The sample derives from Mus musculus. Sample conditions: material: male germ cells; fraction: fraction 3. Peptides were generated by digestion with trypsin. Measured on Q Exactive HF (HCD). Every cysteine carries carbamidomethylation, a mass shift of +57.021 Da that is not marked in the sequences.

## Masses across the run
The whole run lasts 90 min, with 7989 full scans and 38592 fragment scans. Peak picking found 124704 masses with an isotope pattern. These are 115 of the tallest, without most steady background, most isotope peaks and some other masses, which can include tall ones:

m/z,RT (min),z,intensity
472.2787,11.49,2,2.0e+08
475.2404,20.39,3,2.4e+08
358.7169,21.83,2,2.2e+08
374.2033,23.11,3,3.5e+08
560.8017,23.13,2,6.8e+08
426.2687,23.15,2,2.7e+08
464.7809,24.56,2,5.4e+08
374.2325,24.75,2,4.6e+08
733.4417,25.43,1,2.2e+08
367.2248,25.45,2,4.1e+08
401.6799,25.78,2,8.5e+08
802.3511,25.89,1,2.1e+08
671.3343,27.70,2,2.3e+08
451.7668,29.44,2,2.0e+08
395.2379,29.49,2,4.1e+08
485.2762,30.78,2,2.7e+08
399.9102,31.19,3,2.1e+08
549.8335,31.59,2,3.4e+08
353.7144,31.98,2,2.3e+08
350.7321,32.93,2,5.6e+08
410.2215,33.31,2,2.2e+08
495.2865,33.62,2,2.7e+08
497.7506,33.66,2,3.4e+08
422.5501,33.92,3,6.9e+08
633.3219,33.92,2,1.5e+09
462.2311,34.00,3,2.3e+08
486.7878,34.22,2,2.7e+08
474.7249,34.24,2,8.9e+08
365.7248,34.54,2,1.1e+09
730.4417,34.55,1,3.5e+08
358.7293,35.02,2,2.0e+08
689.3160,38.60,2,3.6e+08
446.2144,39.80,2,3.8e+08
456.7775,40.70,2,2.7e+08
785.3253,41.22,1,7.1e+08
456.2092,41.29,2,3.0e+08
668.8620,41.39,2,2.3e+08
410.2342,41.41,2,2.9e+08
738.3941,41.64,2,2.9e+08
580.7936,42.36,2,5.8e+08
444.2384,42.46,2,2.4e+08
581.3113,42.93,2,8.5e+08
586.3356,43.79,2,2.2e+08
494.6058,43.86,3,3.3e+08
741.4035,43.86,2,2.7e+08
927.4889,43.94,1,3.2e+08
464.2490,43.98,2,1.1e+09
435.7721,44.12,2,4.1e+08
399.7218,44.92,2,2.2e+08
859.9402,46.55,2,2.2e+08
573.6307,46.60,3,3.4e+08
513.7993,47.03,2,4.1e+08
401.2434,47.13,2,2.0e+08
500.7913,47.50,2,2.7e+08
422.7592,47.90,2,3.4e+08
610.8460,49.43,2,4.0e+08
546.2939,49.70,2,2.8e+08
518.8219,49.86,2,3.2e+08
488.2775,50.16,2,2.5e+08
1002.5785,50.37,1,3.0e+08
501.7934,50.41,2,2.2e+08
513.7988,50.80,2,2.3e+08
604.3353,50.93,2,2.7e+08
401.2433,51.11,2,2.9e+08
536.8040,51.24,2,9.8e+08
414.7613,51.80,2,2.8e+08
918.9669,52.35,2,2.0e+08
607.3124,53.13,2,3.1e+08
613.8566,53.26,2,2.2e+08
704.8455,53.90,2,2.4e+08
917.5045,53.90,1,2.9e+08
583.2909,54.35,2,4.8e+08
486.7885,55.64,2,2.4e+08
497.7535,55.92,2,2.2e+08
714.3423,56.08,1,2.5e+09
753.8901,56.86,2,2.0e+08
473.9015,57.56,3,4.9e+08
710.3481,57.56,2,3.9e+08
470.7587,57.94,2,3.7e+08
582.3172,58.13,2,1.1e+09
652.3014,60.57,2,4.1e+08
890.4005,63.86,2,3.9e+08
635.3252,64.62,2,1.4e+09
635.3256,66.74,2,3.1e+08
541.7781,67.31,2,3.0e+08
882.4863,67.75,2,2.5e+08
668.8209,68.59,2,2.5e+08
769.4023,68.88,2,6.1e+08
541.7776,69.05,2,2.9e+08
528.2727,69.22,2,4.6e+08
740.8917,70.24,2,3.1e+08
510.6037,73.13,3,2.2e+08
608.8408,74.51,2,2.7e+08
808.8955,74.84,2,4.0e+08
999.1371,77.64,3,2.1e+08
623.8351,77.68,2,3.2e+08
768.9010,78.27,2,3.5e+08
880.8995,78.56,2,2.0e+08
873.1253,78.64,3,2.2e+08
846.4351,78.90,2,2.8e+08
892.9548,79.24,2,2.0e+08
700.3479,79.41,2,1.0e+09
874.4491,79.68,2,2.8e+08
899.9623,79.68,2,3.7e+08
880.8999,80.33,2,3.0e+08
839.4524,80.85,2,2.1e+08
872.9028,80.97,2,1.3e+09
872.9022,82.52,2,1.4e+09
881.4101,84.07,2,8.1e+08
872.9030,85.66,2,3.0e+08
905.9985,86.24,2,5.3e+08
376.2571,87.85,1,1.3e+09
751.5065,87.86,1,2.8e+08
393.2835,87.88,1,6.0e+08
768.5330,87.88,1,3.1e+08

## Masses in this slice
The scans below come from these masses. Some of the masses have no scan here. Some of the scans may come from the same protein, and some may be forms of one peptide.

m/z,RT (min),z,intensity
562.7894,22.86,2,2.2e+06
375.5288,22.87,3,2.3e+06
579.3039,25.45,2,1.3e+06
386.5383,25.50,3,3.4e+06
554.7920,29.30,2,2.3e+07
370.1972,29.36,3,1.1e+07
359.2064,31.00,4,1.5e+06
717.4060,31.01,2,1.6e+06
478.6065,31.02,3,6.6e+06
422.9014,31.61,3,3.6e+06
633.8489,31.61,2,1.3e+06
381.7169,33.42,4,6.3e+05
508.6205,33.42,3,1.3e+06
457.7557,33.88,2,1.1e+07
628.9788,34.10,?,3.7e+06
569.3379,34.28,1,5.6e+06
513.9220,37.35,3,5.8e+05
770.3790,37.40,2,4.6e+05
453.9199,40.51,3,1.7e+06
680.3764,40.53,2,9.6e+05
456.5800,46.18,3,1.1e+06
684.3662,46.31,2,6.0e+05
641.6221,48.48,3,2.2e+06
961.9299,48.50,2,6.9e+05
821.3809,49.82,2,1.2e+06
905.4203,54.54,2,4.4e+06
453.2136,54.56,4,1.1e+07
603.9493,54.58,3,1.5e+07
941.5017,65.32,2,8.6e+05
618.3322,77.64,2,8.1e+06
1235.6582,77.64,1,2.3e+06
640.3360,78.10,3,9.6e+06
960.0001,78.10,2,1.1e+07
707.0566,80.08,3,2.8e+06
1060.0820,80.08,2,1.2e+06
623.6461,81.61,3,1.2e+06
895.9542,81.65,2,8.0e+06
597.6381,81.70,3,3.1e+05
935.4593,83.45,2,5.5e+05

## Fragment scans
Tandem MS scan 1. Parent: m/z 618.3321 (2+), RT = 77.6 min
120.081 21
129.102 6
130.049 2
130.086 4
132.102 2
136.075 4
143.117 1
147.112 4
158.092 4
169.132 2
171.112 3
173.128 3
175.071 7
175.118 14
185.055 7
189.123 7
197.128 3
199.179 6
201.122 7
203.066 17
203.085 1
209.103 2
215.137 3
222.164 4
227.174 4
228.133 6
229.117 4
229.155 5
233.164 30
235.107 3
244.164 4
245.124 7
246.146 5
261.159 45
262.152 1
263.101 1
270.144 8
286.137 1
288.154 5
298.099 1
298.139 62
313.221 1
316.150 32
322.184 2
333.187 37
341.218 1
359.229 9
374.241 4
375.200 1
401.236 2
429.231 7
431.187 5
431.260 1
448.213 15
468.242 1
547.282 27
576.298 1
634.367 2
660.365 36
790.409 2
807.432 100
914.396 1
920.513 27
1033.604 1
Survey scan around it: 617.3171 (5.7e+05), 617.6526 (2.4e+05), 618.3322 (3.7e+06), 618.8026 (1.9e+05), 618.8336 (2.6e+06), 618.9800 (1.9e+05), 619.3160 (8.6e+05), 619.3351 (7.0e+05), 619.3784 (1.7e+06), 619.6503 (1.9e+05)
Likeliest peptide: DSLIFLVDASR
Estimated probability: 0.99
Could also be: nothing close
Source protein: X-ray repair cross-complementing protein 6 (Xrcc6, P23475)
Annotation: [(120.081, "imm F"), (158.092, "y1-NH3"), (173.128, "int. SL-CO"), (175.071, "a2"), (175.118, "y1"), (185.055, "b2-H2O"), (199.179, "int. LI-CO"), (201.122, "int. SL"), (203.066, "b2"), (227.174, "int. LI"), (233.164, "int. IF-CO"), (245.124, "y2-NH3"), (261.159, "int. IF"), (262.152, "y2"), (286.137, "int. VDA"), (288.154, "a3"), (298.139, "b3-H2O"), (316.150, "b3"), (333.187, "y3"), (374.241, "int. LIF"), (401.236, "a4"), (429.231, "b4"), (431.187, "y4-NH3"), (448.213, "y4"), (547.282, "y5"), (576.298, "b5"), (660.365, "y6"), (790.409, "y7-NH3"), (807.432, "y7"), (920.513, "y8"), (1033.604, "y9")]

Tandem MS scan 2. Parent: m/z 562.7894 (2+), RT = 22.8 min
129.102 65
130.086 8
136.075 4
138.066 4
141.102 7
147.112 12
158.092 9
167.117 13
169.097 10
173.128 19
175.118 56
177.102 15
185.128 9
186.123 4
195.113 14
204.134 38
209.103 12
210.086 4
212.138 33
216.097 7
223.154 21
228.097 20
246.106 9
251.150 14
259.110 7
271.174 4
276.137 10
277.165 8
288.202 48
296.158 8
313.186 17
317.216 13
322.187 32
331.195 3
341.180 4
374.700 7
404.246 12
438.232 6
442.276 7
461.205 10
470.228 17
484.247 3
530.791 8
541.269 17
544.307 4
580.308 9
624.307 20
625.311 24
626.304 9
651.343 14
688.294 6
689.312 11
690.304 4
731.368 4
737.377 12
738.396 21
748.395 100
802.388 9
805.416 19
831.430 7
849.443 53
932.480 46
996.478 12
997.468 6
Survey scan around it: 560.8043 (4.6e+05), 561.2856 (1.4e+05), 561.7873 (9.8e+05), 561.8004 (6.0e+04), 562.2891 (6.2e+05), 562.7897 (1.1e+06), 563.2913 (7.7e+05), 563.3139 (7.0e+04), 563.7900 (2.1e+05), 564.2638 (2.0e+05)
Likeliest peptide: KM(+15.99)TPAYEIR
Estimated probability: 0.99
Could also be: nothing close
Source protein: ATP-dependent RNA helicase A (Dhx9, O70133)
Annotation: [(136.075, "imm Y"), (158.092, "y1-NH3"), (175.118, "y1"), (212.138, "b2-CH4SO"), (259.110, "b2-NH3"), (271.174, "y2-NH3"), (276.137, "b2"), (288.202, "y2"), (313.186, "b3-CH4SO"), (374.700, "y6^2"), (461.205, "int. PAYE"), (530.791, "precursor-CH4SO^2"), (580.308, "y4"), (651.343, "y5"), (731.368, "y6-NH3"), (748.395, "y6"), (831.430, "y7-H2O"), (849.443, "y7"), (932.480, "y8-CH4SO"), (996.478, "y8")]

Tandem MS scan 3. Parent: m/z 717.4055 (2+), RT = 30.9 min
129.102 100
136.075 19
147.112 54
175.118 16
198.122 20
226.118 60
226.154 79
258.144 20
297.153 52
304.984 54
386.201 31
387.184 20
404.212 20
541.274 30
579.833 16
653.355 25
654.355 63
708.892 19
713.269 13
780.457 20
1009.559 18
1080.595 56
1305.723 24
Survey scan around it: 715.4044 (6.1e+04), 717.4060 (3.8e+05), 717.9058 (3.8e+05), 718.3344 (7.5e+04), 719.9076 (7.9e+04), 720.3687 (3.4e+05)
Likeliest peptide: KPQALLELHQEK
Estimated probability: 0.99
Could also be: nothing close
Source protein: Pre-mRNA-splicing factor SLU7 (Slu7, Q8BHJ9)
Annotation: [(129.102, "y1-H2O"), (147.112, "y1"), (198.122, "int. PQ-CO"), (226.118, "int. PQ"), (226.154, "b2"), (258.144, "y2-H2O"), (297.153, "int. PQA"), (386.201, "y3-H2O"), (387.184, "y3-NH3"), (404.212, "y3"), (541.274, "y4"), (579.833, "b10^2"), (653.355, "y11^2"), (654.355, "y5"), (708.892, "precursor-NH3^2"), (780.457, "b7"), (1009.559, "y8"), (1080.595, "y9"), (1305.723, "y11")]

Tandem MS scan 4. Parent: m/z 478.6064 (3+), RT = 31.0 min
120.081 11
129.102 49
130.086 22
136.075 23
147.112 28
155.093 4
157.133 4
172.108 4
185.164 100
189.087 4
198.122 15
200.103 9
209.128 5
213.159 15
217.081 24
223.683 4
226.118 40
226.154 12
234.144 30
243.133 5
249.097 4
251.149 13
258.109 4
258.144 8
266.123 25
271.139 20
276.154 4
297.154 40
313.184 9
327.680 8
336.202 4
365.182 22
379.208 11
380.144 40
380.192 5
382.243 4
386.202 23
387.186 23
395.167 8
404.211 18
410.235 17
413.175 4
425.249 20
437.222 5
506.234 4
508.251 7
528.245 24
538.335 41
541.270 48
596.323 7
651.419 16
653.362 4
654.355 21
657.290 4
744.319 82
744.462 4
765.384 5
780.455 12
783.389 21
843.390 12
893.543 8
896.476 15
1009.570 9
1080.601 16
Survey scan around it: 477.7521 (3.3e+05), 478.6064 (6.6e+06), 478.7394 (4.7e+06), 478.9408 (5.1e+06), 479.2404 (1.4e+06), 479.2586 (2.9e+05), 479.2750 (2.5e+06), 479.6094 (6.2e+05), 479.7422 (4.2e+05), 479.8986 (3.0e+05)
Same neutral mass as scan 3, in a different charge state and at about the same time. The peaks in common include that scan's b7, y1, y3, y4, y5, y8, y9 and y11^2.
Likeliest peptide: KPQALLELHQEK
Estimated probability: 0.99
Could also be: nothing close
Source protein: Pre-mRNA-splicing factor SLU7 (Slu7, Q8BHJ9)
Annotation: [(129.102, "y1-H2O"), (130.086, "y1-NH3"), (147.112, "y1"), (209.128, "b2-NH3"), (226.154, "b2"), (258.144, "y2-H2O"), (271.139, "y4^2"), (276.154, "y2"), (297.154, "int. PQA"), (313.184, "int. QAL"), (327.680, "y5^2"), (336.202, "b3-H2O"), (379.208, "int. LHQ"), (380.192, "int. ELH"), (386.202, "y3-H2O"), (387.186, "y3-NH3"), (395.167, "int. HQE"), (404.211, "y3"), (425.249, "b4"), (508.251, "int. ELHQ"), (538.335, "b5"), (541.270, "y4"), (596.323, "y10-NH3^2"), (651.419, "b6"), (653.362, "y11^2"), (654.355, "y5"), (765.384, "y6-H2O"), (780.455, "b7"), (783.389, "y6"), (893.543, "b8"), (896.476, "y7"), (1009.570, "y8"), (1080.601, "y9")]
Probable second peptide in the scan: LVSEYMSK [z=2] - b2 213.159, y2 234.144, y3 365.182, y4 528.245, y5 657.290, y6 744.319, y7 843.390

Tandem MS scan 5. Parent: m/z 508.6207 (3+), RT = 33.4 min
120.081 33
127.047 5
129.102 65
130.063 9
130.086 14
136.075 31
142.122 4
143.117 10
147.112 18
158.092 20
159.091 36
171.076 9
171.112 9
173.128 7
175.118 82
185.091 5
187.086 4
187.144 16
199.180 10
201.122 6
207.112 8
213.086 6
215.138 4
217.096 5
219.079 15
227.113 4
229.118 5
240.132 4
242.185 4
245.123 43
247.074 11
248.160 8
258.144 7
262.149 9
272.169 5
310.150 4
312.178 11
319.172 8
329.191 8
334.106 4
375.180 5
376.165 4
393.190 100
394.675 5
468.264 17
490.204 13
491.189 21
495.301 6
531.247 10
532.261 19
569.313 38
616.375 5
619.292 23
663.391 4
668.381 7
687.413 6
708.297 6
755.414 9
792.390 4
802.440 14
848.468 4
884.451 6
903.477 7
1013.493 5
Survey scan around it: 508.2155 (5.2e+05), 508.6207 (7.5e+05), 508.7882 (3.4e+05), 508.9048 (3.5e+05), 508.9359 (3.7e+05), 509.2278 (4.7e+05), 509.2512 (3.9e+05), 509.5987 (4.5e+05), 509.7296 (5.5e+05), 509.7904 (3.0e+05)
Likeliest peptide: IKGIVEESVTGVHR
Estimated probability: 0.99
Could also be: nothing close
Source protein: Putative adenosylhomocysteinase 3 (Ahcyl2, Q68FL4)
Annotation: [(158.092, "y1-NH3"), (175.118, "y1"), (240.132, "int. VTG-H2O"), (242.185, "b2"), (258.144, "int. VTG"), (312.178, "y2"), (468.264, "y4"), (569.313, "y5"), (668.381, "y6"), (755.414, "y7"), (884.451, "y8"), (1013.493, "y9")]

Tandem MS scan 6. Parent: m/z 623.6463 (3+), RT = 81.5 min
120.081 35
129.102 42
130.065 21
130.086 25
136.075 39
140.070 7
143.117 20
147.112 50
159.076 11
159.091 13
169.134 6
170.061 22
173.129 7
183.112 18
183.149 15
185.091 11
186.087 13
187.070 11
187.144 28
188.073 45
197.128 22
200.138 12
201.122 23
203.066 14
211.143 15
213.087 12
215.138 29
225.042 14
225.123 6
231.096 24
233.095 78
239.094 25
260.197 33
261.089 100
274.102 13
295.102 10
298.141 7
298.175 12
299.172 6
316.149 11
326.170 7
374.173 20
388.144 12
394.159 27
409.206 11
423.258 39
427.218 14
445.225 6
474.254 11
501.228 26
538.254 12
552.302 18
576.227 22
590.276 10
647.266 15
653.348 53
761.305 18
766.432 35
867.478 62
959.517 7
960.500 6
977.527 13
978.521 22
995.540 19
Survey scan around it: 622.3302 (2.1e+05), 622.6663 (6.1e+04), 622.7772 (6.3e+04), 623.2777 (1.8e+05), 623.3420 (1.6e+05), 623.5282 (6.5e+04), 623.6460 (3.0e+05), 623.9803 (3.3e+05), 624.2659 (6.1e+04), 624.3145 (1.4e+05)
Likeliest peptide: MELSDANLQTLTEYLK
Estimated probability: 0.99
Could also be: nothing close
Source protein: Exportin-2 (Cse1l, Q9ERK4)
Annotation: [(129.102, "y1-H2O"), (130.086, "y1-NH3"), (136.075, "imm Y"), (147.112, "y1"), (159.076, "int. DA-CO"), (173.129, "int. LS-CO"), (183.112, "int. LS-H2O"), (186.087, "int. AN"), (187.070, "int. DA"), (187.144, "int. TL-CO"), (197.128, "int. TL-H2O"), (201.122, "int. LS"), (203.066, "int. SD"), (213.087, "int. TE-H2O"), (215.138, "int. TL"), (231.096, "int. TE"), (233.095, "a2"), (260.197, "y2"), (261.089, "b2"), (274.102, "int. SDA"), (298.141, "int. LSD-H2O"), (299.172, "int. ANL"), (316.149, "int. LSD"), (374.173, "b3"), (388.144, "int. SDAN"), (394.159, "int. TEY"), (423.258, "y3"), (445.225, "int. TLTE"), (552.302, "y4"), (576.227, "b5"), (647.266, "b6"), (653.348, "y5"), (761.305, "b7"), (766.432, "y6"), (867.478, "y7"), (977.527, "y8-H2O"), (995.540, "y8")]

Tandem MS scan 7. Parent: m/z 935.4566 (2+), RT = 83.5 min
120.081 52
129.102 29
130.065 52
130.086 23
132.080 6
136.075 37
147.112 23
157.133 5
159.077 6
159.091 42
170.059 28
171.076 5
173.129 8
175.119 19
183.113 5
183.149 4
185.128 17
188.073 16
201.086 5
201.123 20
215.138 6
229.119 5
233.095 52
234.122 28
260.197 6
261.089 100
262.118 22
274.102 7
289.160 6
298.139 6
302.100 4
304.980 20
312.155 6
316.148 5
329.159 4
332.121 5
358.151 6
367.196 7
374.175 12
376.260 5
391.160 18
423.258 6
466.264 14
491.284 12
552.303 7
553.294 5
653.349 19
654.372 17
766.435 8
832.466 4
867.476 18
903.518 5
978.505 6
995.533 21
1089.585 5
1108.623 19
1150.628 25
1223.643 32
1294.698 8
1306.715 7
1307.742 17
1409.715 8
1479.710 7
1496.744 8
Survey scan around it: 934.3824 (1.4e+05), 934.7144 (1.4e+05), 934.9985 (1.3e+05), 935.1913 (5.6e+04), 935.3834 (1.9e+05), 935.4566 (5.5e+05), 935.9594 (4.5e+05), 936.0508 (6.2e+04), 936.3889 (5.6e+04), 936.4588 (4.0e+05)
Relative to scan 6, this peptide measures about 0.98 Da heavier. Shared peaks include that scan's y1, y2, y3, y4, y5, y6, y7 and y8.
Likeliest peptide: MELSDAN(+0.98)LQTLTEYLK
Estimated probability: 0.99
Could also be: nothing close
Source protein: Exportin-2 (Cse1l, Q9ERK4)
Annotation: [(129.102, "y1-H2O"), (130.086, "y1-NH3"), (136.075, "imm Y"), (147.112, "y1"), (173.129, "int. LS-CO"), (183.113, "int. LS-H2O"), (201.123, "int. LS"), (215.138, "int. TL"), (229.119, "int. N(+0.98)L"), (233.095, "a2"), (260.197, "y2"), (261.089, "b2"), (274.102, "int. SDA"), (298.139, "int. LSD-H2O"), (302.100, "int. DAN(+0.98)"), (316.148, "int. LSD"), (374.175, "b3"), (423.258, "y3"), (552.303, "y4"), (653.349, "y5"), (766.435, "y6"), (867.476, "y7"), (978.505, "y8-NH3"), (995.533, "y8"), (1108.623, "y9"), (1223.643, "y10"), (1294.698, "y11"), (1409.715, "y12"), (1479.710, "y13-NH3"), (1496.744, "y13")]

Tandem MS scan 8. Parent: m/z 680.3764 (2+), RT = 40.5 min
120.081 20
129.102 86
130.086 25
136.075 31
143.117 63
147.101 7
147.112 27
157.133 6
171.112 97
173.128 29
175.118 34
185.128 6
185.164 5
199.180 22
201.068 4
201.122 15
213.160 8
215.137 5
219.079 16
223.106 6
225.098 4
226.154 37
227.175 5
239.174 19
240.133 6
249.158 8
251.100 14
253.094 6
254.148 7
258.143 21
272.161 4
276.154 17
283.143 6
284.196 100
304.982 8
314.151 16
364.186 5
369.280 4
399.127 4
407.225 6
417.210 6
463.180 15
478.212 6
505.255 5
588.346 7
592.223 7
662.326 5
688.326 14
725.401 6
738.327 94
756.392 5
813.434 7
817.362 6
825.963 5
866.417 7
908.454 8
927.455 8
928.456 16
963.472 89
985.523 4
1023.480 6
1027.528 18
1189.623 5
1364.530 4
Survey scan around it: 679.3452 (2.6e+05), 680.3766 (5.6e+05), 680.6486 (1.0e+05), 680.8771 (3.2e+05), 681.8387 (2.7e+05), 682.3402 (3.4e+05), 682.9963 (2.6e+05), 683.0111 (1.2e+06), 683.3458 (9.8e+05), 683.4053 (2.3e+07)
Likeliest peptide: AVLLPKPYSDEK
Estimated probability: 0.99
Could also be: nothing close
Source protein: Protein TASOR 2 (Tasor2, Q5DTT3)
Annotation: [(129.102, "y1-H2O"), (130.086, "y1-NH3"), (136.075, "imm Y"), (143.117, "a2"), (147.112, "y1"), (171.112, "b2"), (185.164, "int. VL-CO"), (199.180, "int. LL-CO"), (213.160, "int. VL"), (223.106, "int. YS-CO"), (226.154, "int. PK"), (227.175, "int. LL"), (251.100, "int. YS"), (258.143, "y2-H2O"), (276.154, "y2"), (284.196, "b3"), (463.180, "int. PYSD"), (478.212, "y4"), (592.223, "int. PYSDE"), (688.326, "int. PKPYSD"), (738.327, "y6"), (866.417, "y7"), (963.472, "y8")]

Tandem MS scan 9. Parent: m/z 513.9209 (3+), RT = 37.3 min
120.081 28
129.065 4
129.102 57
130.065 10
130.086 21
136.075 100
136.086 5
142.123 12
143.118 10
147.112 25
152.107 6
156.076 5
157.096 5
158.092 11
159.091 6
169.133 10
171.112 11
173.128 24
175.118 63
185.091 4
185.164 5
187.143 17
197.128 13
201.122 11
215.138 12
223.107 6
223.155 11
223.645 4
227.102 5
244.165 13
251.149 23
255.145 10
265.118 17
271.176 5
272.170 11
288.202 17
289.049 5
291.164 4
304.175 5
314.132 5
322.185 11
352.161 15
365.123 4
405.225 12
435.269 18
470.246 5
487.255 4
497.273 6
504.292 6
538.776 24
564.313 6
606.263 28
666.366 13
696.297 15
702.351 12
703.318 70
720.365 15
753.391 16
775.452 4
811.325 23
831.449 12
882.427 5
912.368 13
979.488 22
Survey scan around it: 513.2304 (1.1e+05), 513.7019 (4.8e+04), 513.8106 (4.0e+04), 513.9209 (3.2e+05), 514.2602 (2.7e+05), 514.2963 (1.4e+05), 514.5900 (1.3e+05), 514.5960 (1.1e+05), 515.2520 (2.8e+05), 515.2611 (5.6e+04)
Likeliest peptide: HLALESSVPSCSPR
Estimated probability: 0.99
Could also be: nothing close
Source protein: Protein TASOR 2 (Tasor2, Q5DTT3)
Annotation: [(158.092, "y1-NH3"), (175.118, "y1"), (223.155, "a2"), (251.149, "b2"), (255.145, "y2-NH3"), (272.170, "y2"), (304.175, "b3-H2O"), (322.185, "b3"), (352.161, "y6^2"), (435.269, "b4"), (564.313, "b5"), (606.263, "y5"), (703.318, "y6"), (720.365, "b7-H2O")]
Probable second peptide in the scan: ISYTPPESPVASHR [z=3] - b2 201.122, y4 470.246, y6 666.366, y7 753.391, y9 979.488

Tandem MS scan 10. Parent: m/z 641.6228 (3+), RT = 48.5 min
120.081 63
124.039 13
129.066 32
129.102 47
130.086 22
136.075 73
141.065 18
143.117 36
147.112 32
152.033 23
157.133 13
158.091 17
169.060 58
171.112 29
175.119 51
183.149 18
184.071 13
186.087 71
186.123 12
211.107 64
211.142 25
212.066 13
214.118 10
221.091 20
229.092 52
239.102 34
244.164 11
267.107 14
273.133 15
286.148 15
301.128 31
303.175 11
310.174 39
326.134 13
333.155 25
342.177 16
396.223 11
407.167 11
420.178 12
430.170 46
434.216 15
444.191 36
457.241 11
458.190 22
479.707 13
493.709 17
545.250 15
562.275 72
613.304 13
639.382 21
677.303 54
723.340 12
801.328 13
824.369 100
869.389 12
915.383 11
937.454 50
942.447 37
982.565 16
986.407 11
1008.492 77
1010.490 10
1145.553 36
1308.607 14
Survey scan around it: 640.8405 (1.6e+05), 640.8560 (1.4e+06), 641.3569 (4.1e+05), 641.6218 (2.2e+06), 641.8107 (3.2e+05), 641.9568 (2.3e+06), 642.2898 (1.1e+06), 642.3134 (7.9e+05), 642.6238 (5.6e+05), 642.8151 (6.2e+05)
Likeliest peptide: GQYEHYHAIFDQMQR
Estimated probability: 0.99
Could also be: nothing close
Source protein: Serine/threonine-protein kinase Nek1 (Nek1, P51954)
Annotation: [(120.081, "imm F"), (136.075, "imm Y"), (158.091, "a2"), (169.060, "b2-NH3"), (175.119, "y1"), (186.087, "b2"), (267.107, "int. EH"), (273.133, "int. HY-CO"), (286.148, "y2-NH3"), (301.128, "int. HY"), (303.175, "y2"), (430.170, "int. YEH"), (434.216, "y3"), (458.190, "b7^2"), (493.709, "b8^2"), (545.250, "y4-NH3"), (562.275, "y4"), (677.303, "y5"), (723.340, "y11^2"), (824.369, "y6"), (869.389, "y13^2"), (937.454, "y7"), (986.407, "b8"), (1008.492, "y8"), (1145.553, "y9"), (1308.607, "y10")]

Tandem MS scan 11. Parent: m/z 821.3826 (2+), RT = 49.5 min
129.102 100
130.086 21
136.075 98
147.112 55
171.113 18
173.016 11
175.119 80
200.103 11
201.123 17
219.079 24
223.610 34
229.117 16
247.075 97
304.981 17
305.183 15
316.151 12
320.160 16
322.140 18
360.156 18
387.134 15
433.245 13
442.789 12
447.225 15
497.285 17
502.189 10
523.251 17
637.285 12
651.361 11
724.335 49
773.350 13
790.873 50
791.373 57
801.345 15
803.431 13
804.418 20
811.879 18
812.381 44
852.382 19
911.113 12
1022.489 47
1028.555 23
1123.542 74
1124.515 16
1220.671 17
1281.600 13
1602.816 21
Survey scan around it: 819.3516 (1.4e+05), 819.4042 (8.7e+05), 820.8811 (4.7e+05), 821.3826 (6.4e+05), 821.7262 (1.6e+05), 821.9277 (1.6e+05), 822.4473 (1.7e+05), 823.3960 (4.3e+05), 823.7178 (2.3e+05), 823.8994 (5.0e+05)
Likeliest peptide: MDLSATGLQSNSMSAK with an M+1 precursor
Estimated probability: 0.99
Could also be: nothing close
Source protein: Protein TASOR 2 (Tasor2, Q5DTT3)
Annotation: [(129.102, "y1-H2O"), (130.086, "y1-NH3"), (147.112, "y1"), (171.113, "int. GL"), (201.123, "y2-NH3"), (219.079, "a2"), (229.117, "int. DL"), (247.075, "b2"), (305.183, "y3"), (316.151, "int. DLS"), (360.156, "b3"), (523.251, "y5"), (637.285, "y6"), (724.335, "y7"), (811.879, "precursor-H2O^2"), (812.381, "precursor-NH3^2"), (852.382, "y8"), (1022.489, "y10"), (1123.542, "y11"), (1281.600, "y13")]

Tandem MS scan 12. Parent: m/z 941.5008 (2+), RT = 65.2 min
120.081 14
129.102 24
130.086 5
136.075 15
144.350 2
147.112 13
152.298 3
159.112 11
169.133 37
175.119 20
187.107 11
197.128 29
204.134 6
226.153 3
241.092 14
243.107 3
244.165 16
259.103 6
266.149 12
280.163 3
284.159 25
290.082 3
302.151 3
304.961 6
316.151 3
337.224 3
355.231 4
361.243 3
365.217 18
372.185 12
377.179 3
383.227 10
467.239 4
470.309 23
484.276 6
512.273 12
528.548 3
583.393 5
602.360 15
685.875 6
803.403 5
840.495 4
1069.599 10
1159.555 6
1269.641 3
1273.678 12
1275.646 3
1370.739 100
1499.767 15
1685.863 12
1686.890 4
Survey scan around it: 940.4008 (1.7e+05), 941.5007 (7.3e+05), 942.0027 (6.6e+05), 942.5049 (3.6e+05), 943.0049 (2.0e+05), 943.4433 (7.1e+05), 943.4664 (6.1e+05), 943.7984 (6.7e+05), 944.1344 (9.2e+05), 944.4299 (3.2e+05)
Likeliest peptide: PVSVEPGFQTQEIPVVR
Estimated probability: 0.99
Could also be: nothing close
Source protein: Protein TASOR 2 (Tasor2, Q5DTT3)
Annotation: [(120.081, "imm F"), (159.112, "int. VS-CO"), (169.133, "a2"), (175.119, "y1"), (187.107, "int. VS"), (197.128, "b2"), (266.149, "b3-H2O"), (284.159, "b3"), (302.151, "int. PGF"), (316.151, "int. SVE"), (355.231, "a4"), (365.217, "b4-H2O"), (377.179, "int. FQT"), (383.227, "b4"), (470.309, "y4"), (484.276, "a5"), (512.273, "b5"), (583.393, "y5"), (685.875, "y12^2"), (840.495, "y7"), (1069.599, "y9"), (1273.678, "y11"), (1370.739, "y12"), (1499.767, "y13"), (1685.863, "y15")]

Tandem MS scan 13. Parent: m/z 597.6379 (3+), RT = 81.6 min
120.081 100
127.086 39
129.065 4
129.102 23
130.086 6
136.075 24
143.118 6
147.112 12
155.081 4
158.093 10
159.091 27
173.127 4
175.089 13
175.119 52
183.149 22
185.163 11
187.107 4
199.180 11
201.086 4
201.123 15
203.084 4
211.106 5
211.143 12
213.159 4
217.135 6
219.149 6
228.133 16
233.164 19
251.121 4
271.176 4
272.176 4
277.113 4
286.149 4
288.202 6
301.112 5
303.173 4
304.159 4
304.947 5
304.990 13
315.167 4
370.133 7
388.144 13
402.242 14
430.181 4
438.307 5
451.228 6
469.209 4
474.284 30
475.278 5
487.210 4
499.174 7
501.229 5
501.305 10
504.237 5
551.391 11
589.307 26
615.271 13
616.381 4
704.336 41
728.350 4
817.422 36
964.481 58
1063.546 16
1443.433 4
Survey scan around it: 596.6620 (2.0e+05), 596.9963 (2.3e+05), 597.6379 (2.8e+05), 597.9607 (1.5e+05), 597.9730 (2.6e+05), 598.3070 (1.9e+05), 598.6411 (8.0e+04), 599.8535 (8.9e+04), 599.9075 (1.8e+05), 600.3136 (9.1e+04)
Likeliest peptide: VQSDGQIVFIDDWIR
Estimated probability: 0.99
Could also be: nothing close
Source protein: ATP-dependent RNA helicase A (Dhx9, O70133)
Annotation: [(120.081, "imm F"), (158.093, "y1-NH3"), (159.091, "imm W"), (175.119, "y1"), (185.163, "int. IV-CO"), (211.106, "b2-NH3"), (213.159, "int. IV"), (228.133, "b2"), (271.176, "y2-NH3"), (286.149, "y4-H2O^2"), (288.202, "y2"), (301.112, "int. DGQ"), (315.167, "b3"), (388.144, "int. QSDG"), (469.209, "b5-H2O"), (474.284, "y3"), (487.210, "b5"), (589.307, "y4"), (615.271, "b6"), (704.336, "y5"), (728.350, "b7"), (817.422, "y6"), (964.481, "y7"), (1063.546, "y8")]

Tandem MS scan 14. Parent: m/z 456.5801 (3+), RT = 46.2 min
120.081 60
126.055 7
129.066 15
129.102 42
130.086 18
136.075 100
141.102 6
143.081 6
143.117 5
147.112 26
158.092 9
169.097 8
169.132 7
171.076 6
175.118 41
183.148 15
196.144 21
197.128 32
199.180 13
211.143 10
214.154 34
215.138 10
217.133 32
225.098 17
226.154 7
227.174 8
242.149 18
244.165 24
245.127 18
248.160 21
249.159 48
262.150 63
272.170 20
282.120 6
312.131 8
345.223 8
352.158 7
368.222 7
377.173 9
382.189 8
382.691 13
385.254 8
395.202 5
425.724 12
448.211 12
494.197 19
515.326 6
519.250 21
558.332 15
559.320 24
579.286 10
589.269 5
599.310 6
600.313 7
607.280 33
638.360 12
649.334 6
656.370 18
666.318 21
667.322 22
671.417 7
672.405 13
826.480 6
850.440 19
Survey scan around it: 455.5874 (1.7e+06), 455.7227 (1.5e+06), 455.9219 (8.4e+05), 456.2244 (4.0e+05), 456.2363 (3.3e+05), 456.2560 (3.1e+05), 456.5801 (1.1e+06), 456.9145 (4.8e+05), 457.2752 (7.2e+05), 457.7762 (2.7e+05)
Likeliest peptide: YIQIPDSHGIPK
Estimated probability: 0.90
Could also be: nothing close
Source protein: Protein TASOR 2 (Tasor2, Q5DTT3)
Annotation: [(129.102, "y1-H2O"), (130.086, "y1-NH3"), (136.075, "imm Y"), (147.112, "y1"), (226.154, "y2-H2O"), (244.165, "y2"), (249.159, "a2"), (282.120, "int. SHG"), (395.202, "int. SHGI"), (425.724, "y8^2"), (494.197, "int. PDSHG"), (607.280, "int. PDSHGI"), (638.360, "y6"), (850.440, "y8")]

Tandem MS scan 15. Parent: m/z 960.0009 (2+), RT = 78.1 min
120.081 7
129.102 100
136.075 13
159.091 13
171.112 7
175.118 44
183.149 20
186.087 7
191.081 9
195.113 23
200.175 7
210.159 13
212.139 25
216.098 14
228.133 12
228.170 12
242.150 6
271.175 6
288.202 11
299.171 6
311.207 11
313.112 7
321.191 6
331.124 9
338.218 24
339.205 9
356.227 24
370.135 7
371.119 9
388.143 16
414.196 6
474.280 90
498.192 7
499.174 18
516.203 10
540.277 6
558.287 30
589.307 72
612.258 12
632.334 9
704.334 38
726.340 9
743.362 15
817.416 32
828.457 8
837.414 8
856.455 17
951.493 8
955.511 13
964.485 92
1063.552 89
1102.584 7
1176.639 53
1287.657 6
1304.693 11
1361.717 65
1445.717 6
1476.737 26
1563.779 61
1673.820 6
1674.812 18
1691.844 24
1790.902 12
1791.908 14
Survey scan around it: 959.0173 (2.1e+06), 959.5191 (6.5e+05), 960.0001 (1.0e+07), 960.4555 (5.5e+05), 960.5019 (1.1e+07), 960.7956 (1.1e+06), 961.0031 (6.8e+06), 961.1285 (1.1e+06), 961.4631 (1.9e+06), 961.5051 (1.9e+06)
Against scan 13, this peptide measures about 128.10 Da heavier. Recurring here: that scan's y1, y2, y3, y4, y5, y6, y7 and y8. Moved by the same mass: that scan's b2 to 356.227 (b3 here), b6 to 743.362 (b7 here), b7 to 856.455 (b8 here).
Likeliest peptide: KVQSDGQIVFIDDWIR
Estimated probability: 0.99
Could also be: nothing close
Source protein: ATP-dependent RNA helicase A (Dhx9, O70133)
Annotation: [(120.081, "imm F"), (159.091, "imm W"), (175.118, "y1"), (186.087, "int. GQ"), (200.175, "a2"), (210.159, "b2-H2O"), (216.098, "int. QS"), (228.133, "int. VQ"), (228.170, "b2"), (242.150, "int. QI"), (271.175, "y2-NH3"), (288.202, "y2"), (299.171, "int. GQI"), (313.112, "int. QSD-H2O"), (331.124, "int. QSD"), (338.218, "b3-H2O"), (339.205, "b3-NH3"), (356.227, "b3"), (388.143, "int. QSDG"), (414.196, "int. DGQI"), (474.280, "y3"), (540.277, "b5-H2O"), (558.287, "b5"), (589.307, "y4"), (704.334, "y5"), (726.340, "b7-NH3"), (743.362, "b7"), (817.416, "y6"), (828.457, "a8"), (837.414, "y14-H2O^2"), (856.455, "b8"), (951.493, "precursor-NH3^2"), (955.511, "b9"), (964.485, "y7"), (1063.552, "y8"), (1102.584, "b10"), (1176.639, "y9"), (1287.657, "y10-NH3"), (1304.693, "y10"), (1361.717, "y11"), (1445.717, "b13"), (1476.737, "y12"), (1563.779, "y13"), (1673.820, "y14-H2O"), (1674.812, "y14-NH3"), (1691.844, "y14"), (1790.902, "y15"), (1791.908, "y15+i")]

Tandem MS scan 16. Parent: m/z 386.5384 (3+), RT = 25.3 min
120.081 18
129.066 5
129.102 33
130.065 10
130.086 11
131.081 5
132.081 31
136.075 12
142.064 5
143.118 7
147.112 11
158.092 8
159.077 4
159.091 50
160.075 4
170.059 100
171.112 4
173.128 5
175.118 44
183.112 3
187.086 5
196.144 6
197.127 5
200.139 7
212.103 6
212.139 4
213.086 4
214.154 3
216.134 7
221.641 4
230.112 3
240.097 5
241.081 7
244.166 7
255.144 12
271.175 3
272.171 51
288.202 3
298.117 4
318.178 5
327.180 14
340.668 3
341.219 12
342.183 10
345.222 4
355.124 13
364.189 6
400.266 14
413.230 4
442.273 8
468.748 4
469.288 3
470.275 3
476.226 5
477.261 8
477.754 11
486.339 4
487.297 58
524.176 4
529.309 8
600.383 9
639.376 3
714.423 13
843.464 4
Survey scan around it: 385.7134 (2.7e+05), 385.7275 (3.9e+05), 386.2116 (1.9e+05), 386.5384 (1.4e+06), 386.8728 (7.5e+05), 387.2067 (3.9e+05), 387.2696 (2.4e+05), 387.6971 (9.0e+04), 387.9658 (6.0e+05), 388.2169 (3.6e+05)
Likeliest peptide: WQENISKPR
Estimated probability: 0.99
Could also be: nothing close
Source protein: ATPase PAAT (Paat, Q9D2Q3)
Annotation: [(158.092, "y1-NH3"), (159.091, "imm W"), (175.118, "y1"), (255.144, "y2-NH3"), (272.171, "y2"), (298.117, "b2-NH3"), (400.266, "y3"), (413.230, "y7-H2O^2"), (469.288, "y4-H2O"), (470.275, "y4-NH3"), (477.261, "y8-H2O^2"), (477.754, "y8-NH3^2"), (487.297, "y4"), (600.383, "y5"), (714.423, "y6"), (843.464, "y7")]

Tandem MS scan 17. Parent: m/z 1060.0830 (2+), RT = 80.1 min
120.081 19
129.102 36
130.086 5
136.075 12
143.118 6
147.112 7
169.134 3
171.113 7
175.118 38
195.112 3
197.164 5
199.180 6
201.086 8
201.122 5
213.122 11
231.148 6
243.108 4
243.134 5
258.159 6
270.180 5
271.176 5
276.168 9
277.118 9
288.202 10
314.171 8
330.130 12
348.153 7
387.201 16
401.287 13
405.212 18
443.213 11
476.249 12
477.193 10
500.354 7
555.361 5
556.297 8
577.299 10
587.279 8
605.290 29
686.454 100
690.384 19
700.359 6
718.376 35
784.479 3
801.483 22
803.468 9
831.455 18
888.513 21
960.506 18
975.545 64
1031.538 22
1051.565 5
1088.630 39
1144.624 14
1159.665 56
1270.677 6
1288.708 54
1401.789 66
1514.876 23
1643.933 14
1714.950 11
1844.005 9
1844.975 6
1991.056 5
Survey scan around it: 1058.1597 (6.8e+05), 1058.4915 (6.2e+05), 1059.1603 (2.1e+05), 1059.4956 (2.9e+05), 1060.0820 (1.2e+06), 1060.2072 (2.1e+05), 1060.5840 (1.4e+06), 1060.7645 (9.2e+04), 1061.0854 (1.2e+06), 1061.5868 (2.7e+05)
Likeliest peptide: KFEAEILEAISSN(+0.98)SVVIIR
Estimated probability: 0.99
Could also be: nothing close
Source protein: ATP-dependent RNA helicase A (Dhx9, O70133)
Annotation: [(120.081, "imm F"), (175.118, "y1"), (201.086, "int. EA"), (201.122, "int. IS"), (243.134, "int. EI"), (258.159, "b2-H2O"), (271.176, "y2-NH3"), (276.168, "b2"), (277.118, "int. FE"), (288.202, "y2"), (314.171, "int. AEI"), (330.130, "int. EAE"), (348.153, "int. FEA"), (387.201, "b3-H2O"), (401.287, "y3"), (405.212, "b3"), (443.213, "int. EAEI"), (476.249, "b4"), (500.354, "y4"), (577.299, "a5"), (587.279, "b5-H2O"), (605.290, "b5"), (686.454, "y6"), (690.384, "a6"), (700.359, "b6-H2O"), (718.376, "b6"), (801.483, "y7"), (803.468, "a7"), (831.455, "b7"), (888.513, "y8"), (960.506, "b8"), (975.545, "y9"), (1031.538, "b9"), (1051.565, "precursor-NH3^2"), (1088.630, "y10"), (1144.624, "b10"), (1159.665, "y11"), (1288.708, "y12"), (1401.789, "y13"), (1514.876, "y14"), (1714.950, "y16"), (1844.005, "y17"), (1991.056, "y18")]

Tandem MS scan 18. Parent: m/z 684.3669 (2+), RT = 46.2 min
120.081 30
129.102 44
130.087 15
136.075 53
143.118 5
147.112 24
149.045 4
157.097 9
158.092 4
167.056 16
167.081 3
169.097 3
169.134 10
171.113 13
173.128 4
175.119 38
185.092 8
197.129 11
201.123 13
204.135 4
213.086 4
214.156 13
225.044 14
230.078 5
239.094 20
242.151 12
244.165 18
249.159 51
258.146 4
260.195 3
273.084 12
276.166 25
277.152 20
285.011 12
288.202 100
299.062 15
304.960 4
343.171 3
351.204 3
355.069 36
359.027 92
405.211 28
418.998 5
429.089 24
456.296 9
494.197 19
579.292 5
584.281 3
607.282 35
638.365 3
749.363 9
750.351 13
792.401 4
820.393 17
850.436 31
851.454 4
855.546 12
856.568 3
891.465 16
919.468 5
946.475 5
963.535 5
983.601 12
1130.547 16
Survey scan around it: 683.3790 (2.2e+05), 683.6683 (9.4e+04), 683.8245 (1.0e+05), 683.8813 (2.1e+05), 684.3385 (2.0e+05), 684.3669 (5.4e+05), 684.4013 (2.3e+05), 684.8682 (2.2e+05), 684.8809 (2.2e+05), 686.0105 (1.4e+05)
Same neutral mass as scan 14, at another charge and at about the same time. Recurring here: that scan's y1, y2, y6 and y8.
Likeliest peptide: YIQIPDSHGIPK
Estimated probability: 0.95
Could also be: nothing close
Source protein: Protein TASOR 2 (Tasor2, Q5DTT3)
Annotation: [(129.102, "y1-H2O"), (130.087, "y1-NH3"), (136.075, "imm Y"), (147.112, "y1"), (244.165, "y2"), (249.159, "a2"), (277.152, "b2"), (405.211, "b3"), (494.197, "int. PDSHG"), (607.282, "int. PDSHGI"), (638.365, "y6"), (850.436, "y8"), (963.535, "y9")]

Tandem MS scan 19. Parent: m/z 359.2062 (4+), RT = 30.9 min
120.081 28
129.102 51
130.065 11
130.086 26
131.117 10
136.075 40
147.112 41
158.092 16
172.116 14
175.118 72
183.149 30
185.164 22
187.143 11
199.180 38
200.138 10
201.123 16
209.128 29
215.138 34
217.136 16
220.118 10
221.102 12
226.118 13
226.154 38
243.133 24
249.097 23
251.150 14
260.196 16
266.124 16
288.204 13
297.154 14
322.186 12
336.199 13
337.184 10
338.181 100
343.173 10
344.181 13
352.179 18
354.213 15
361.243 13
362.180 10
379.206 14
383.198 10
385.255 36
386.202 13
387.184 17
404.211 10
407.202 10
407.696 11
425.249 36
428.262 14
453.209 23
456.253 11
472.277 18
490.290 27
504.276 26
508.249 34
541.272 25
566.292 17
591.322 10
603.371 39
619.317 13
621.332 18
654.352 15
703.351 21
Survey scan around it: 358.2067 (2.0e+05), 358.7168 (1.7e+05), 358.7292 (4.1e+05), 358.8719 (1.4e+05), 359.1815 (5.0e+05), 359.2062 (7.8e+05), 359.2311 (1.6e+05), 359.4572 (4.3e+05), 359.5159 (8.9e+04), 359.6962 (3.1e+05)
The same neutral mass as scan 3, in a different charge state and at about the same time. Shared peaks include that scan's b2, y1, y3, y4 and y5.
Likeliest peptide: KPQALLELHQEK
Estimated probability: 0.99
Could also be: nothing close
Source protein: Pre-mRNA-splicing factor SLU7 (Slu7, Q8BHJ9)
Annotation: [(129.102, "y1-H2O"), (130.086, "y1-NH3"), (147.112, "y1"), (209.128, "b2-NH3"), (226.154, "b2"), (297.154, "int. PQA"), (336.199, "b3-H2O"), (337.184, "b3-NH3"), (354.213, "b3"), (379.206, "int. LHQ"), (383.198, "y6-H2O^2"), (386.202, "y3-H2O"), (387.184, "y3-NH3"), (404.211, "y3"), (425.249, "b4"), (508.249, "int. ELHQ"), (541.272, "y4"), (654.352, "y5")]

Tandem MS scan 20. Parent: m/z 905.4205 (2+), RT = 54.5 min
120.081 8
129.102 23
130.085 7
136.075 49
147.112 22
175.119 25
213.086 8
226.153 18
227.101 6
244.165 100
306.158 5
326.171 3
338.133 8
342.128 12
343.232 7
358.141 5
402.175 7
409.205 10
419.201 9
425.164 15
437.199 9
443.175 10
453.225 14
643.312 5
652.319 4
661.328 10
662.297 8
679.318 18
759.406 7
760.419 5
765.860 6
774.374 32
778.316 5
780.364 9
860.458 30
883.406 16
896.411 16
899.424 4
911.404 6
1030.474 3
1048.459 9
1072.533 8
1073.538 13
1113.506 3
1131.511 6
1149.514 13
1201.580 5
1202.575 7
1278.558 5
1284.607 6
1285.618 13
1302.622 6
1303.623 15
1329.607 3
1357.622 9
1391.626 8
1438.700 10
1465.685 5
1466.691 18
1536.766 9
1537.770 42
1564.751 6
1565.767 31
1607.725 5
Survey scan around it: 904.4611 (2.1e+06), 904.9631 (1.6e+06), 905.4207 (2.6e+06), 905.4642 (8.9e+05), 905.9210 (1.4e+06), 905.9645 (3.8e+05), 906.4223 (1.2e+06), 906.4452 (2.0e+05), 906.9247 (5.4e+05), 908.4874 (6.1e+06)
Likeliest peptide: FDRLETHMTPEMFR
Estimated probability: 0.99
Could also be: nothing close
Source protein: ATP-dependent RNA helicase A (Dhx9, O70133)
Annotation: [(120.081, "imm F"), (175.119, "y1"), (358.141, "int. PEM"), (402.175, "b3-NH3"), (419.201, "b3"), (453.225, "y3"), (643.312, "b5-H2O"), (661.328, "b5"), (662.297, "y5-NH3"), (679.318, "y5"), (765.860, "y12-NH3^2"), (774.374, "y12^2"), (780.364, "y6"), (896.411, "precursor-H2O^2"), (899.424, "b7"), (911.404, "y7"), (1030.474, "b8"), (1048.459, "y8"), (1113.506, "b9-H2O"), (1131.511, "b9"), (1149.514, "y9"), (1278.558, "y10"), (1357.622, "b11"), (1391.626, "y11")]

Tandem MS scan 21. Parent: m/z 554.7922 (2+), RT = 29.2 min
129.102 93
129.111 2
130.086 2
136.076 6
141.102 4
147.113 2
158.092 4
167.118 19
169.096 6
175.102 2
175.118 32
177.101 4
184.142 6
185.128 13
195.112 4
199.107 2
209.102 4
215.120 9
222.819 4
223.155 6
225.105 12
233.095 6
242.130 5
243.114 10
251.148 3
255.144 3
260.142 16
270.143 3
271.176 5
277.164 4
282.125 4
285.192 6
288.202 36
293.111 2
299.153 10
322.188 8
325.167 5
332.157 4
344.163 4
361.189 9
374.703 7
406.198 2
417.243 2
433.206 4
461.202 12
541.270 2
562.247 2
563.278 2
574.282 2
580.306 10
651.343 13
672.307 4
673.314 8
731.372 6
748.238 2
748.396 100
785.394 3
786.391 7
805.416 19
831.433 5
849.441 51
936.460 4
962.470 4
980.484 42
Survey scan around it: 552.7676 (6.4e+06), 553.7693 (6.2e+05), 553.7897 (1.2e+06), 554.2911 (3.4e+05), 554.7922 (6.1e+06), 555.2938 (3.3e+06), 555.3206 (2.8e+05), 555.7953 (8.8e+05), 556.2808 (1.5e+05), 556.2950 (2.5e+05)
Against scan 2, the neutral mass is about 15.99 Da lighter. The peaks in common include that scan's y1, y2, y4, y5, y6, y6^2 and y7. Moved by the same mass: that scan's b2 to 260.142, y8 to 980.484.
Likeliest peptide: KMTPAYEIR
Estimated probability: 0.99
Could also be: nothing close
Source protein: ATP-dependent RNA helicase A (Dhx9, O70133)
Annotation: [(136.076, "imm Y"), (141.102, "int. PA-CO"), (158.092, "y1-NH3"), (169.096, "int. PA"), (175.118, "y1"), (199.107, "int. TP"), (233.095, "int. MT"), (242.130, "b2-H2O"), (243.114, "b2-NH3"), (260.142, "b2"), (270.143, "int. TPA"), (271.176, "y2-NH3"), (288.202, "y2"), (293.111, "int. YE"), (332.157, "int. PAY"), (344.163, "b3-NH3"), (361.189, "b3"), (374.703, "y6^2"), (406.198, "int. YEI"), (417.243, "y3"), (433.206, "int. TPAY"), (461.202, "int. PAYE"), (563.278, "y4-NH3"), (574.282, "int. PAYEI"), (580.306, "y4"), (651.343, "y5"), (731.372, "y6-NH3"), (748.396, "y6"), (831.433, "y7-H2O"), (849.441, "y7"), (962.470, "y8-H2O"), (980.484, "y8")]

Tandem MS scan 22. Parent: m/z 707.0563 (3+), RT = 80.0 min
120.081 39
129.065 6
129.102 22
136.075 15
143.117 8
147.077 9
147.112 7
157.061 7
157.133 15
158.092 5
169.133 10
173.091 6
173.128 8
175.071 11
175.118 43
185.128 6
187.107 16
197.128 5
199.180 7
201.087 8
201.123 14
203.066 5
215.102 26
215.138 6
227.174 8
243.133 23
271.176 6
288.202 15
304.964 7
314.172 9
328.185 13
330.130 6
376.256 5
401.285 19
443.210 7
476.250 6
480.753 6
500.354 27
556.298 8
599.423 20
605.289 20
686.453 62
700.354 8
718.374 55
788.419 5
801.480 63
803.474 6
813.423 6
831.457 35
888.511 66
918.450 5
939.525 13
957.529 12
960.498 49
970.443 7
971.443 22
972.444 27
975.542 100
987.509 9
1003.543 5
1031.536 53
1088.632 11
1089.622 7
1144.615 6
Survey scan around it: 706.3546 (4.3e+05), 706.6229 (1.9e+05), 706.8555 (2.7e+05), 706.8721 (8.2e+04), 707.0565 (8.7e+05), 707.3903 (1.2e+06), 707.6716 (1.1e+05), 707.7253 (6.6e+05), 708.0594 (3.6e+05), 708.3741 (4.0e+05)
Same neutral mass as scan 17, at another charge and at about the same time. Shared peaks include scan 17's y2, y3, y4, y6, y7, y8, y9 and y10.
Likeliest peptide: KFEAEILEAISSN(+0.98)SVVIIR
Estimated probability: 0.99
Could also be: nothing close
Source protein: ATP-dependent RNA helicase A (Dhx9, O70133)
Annotation: [(120.081, "imm F"), (147.077, "int. SS-CO"), (157.061, "int. SS-H2O"), (157.133, "int. AI-CO"), (158.092, "y1-NH3"), (173.091, "int. EA-CO"), (173.128, "int. IS-CO"), (175.071, "int. SS"), (175.118, "y1"), (185.128, "int. AI"), (187.107, "int. SV"), (199.180, "int. IL-CO"), (201.087, "int. EA"), (201.123, "int. IS"), (203.066, "int. SN(+0.98)"), (215.138, "int. EI-CO"), (227.174, "int. IL"), (243.133, "int. EI"), (271.176, "y2-NH3"), (288.202, "y2"), (314.172, "int. AEI"), (330.130, "int. EAE"), (401.285, "y3"), (443.210, "int. EAEI"), (476.250, "b4"), (480.753, "b8^2"), (500.354, "y4"), (599.423, "y5"), (605.289, "b5"), (686.453, "y6"), (718.374, "b6"), (801.480, "y7"), (831.457, "b7"), (888.511, "y8"), (957.529, "y9-H2O"), (960.498, "b8"), (975.542, "y9"), (1003.543, "a9"), (1031.536, "b9"), (1088.632, "y10"), (1144.615, "b10")]

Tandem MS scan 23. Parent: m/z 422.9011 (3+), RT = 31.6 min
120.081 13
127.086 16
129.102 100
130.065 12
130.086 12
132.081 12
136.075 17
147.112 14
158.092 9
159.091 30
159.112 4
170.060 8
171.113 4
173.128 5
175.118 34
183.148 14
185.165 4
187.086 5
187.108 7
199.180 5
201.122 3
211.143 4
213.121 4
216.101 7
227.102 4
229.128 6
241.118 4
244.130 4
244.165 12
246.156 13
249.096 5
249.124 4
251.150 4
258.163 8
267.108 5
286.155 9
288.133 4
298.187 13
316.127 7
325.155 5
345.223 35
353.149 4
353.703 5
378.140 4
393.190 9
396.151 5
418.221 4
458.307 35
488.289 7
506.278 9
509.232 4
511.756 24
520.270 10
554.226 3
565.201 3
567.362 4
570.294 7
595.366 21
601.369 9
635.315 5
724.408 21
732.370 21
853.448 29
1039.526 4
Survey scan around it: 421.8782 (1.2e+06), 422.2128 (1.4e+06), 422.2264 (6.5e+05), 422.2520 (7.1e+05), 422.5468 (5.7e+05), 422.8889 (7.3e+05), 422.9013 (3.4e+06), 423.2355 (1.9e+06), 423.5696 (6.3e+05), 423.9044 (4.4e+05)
Likeliest peptide: KVWEEHLVAR
Estimated probability: 0.99
Could also be: nothing close
Source protein: Serine/threonine-protein kinase Nek1 (Nek1, P51954)
Annotation: [(158.092, "y1-NH3"), (159.091, "imm W"), (171.113, "int. VA"), (175.118, "y1"), (211.143, "b2-NH3"), (229.128, "y2-NH3"), (246.156, "y2"), (249.096, "int. EH-H2O"), (251.150, "int. HL"), (267.108, "int. EH"), (286.155, "int. VW"), (288.133, "int. WE-CO"), (298.187, "y5^2"), (316.127, "int. WE"), (345.223, "y3"), (353.703, "y6-H2O^2"), (378.140, "int. EEH-H2O"), (396.151, "int. EEH"), (418.221, "y7-H2O^2"), (458.307, "y4"), (509.232, "int. EEHL"), (511.756, "y8-NH3^2"), (520.270, "y8^2"), (595.366, "y5"), (724.408, "y6"), (853.448, "y7"), (1039.526, "y8")]

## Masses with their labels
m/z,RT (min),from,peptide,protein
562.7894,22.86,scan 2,KM(+15.99)TPAYEIR,Dhx9
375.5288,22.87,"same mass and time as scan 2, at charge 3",KM(+15.99)TPAYEIR,Dhx9
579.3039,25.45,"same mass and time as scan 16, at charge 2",WQENISKPR,Paat
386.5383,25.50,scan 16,WQENISKPR,Paat
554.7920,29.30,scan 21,KMTPAYEIR,Dhx9
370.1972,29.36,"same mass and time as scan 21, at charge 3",KMTPAYEIR,Dhx9
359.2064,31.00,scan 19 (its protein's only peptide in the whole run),KPQALLELHQEK,Slu7 (rests on one peptide)
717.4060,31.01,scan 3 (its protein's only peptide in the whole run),KPQALLELHQEK,Slu7 (rests on one peptide)
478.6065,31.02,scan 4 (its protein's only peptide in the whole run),KPQALLELHQEK,Slu7 (rests on one peptide)
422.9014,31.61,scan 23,KVWEEHLVAR,Nek1
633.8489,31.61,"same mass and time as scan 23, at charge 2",KVWEEHLVAR,Nek1
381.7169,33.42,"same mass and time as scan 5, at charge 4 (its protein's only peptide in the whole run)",IKGIVEESVTGVHR,Ahcyl2 (rests on one peptide)
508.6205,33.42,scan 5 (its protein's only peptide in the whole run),IKGIVEESVTGVHR,Ahcyl2 (rests on one peptide)
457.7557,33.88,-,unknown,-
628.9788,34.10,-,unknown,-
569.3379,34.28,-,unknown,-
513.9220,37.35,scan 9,HLALESSVPSCSPR,Tasor2
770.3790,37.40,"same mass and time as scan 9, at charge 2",HLALESSVPSCSPR,Tasor2
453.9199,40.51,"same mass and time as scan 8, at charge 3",AVLLPKPYSDEK,Tasor2
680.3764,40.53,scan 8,AVLLPKPYSDEK,Tasor2
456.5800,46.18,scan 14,YIQIPDSHGIPK,Tasor2
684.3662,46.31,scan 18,YIQIPDSHGIPK,Tasor2
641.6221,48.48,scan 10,GQYEHYHAIFDQMQR,Nek1
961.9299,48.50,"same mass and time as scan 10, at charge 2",GQYEHYHAIFDQMQR,Nek1
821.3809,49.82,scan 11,MDLSATGLQSNSMSAK with an M+1 precursor,Tasor2
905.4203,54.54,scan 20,FDRLETHMTPEMFR,Dhx9
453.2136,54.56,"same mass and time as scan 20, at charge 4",FDRLETHMTPEMFR,Dhx9
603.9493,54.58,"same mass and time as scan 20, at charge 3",FDRLETHMTPEMFR,Dhx9
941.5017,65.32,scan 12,PVSVEPGFQTQEIPVVR,Tasor2
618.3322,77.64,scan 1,DSLIFLVDASR,Xrcc6
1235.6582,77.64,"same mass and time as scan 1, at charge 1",DSLIFLVDASR,Xrcc6
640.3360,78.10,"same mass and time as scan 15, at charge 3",KVQSDGQIVFIDDWIR,Dhx9
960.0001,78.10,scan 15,KVQSDGQIVFIDDWIR,Dhx9
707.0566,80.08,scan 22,KFEAEILEAISSN(+0.98)SVVIIR,Dhx9
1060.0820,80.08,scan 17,KFEAEILEAISSN(+0.98)SVVIIR,Dhx9
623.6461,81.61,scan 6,MELSDANLQTLTEYLK,Cse1l
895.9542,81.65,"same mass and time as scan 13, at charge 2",VQSDGQIVFIDDWIR,Dhx9
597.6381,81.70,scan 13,VQSDGQIVFIDDWIR,Dhx9
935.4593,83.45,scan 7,MELSDAN(+0.98)LQTLTEYLK,Cse1l

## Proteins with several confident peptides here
- Scans 2, 13, 15, 17, 20, 21 and 22: 5 peptides of ATP-dependent RNA helicase A (Dhx9, O70133). These scans cover residues 16-24, 394-412, 784-797 and 1076-1091 of its 1380 residues.
- Scans 8, 9, 11, 12, 14 and 18: 5 peptides of Protein TASOR 2 (Tasor2, Q5DTT3). These scans cover residues 588-599, 1529-1542, 1639-1655, 1672-1687 and 1871-1882 of its 2382 residues.
- Scans 10 and 23: 2 peptides of Serine/threonine-protein kinase Nek1 (Nek1, P51954). These scans cover residues 440-454 and 591-600 of its 1203 residues.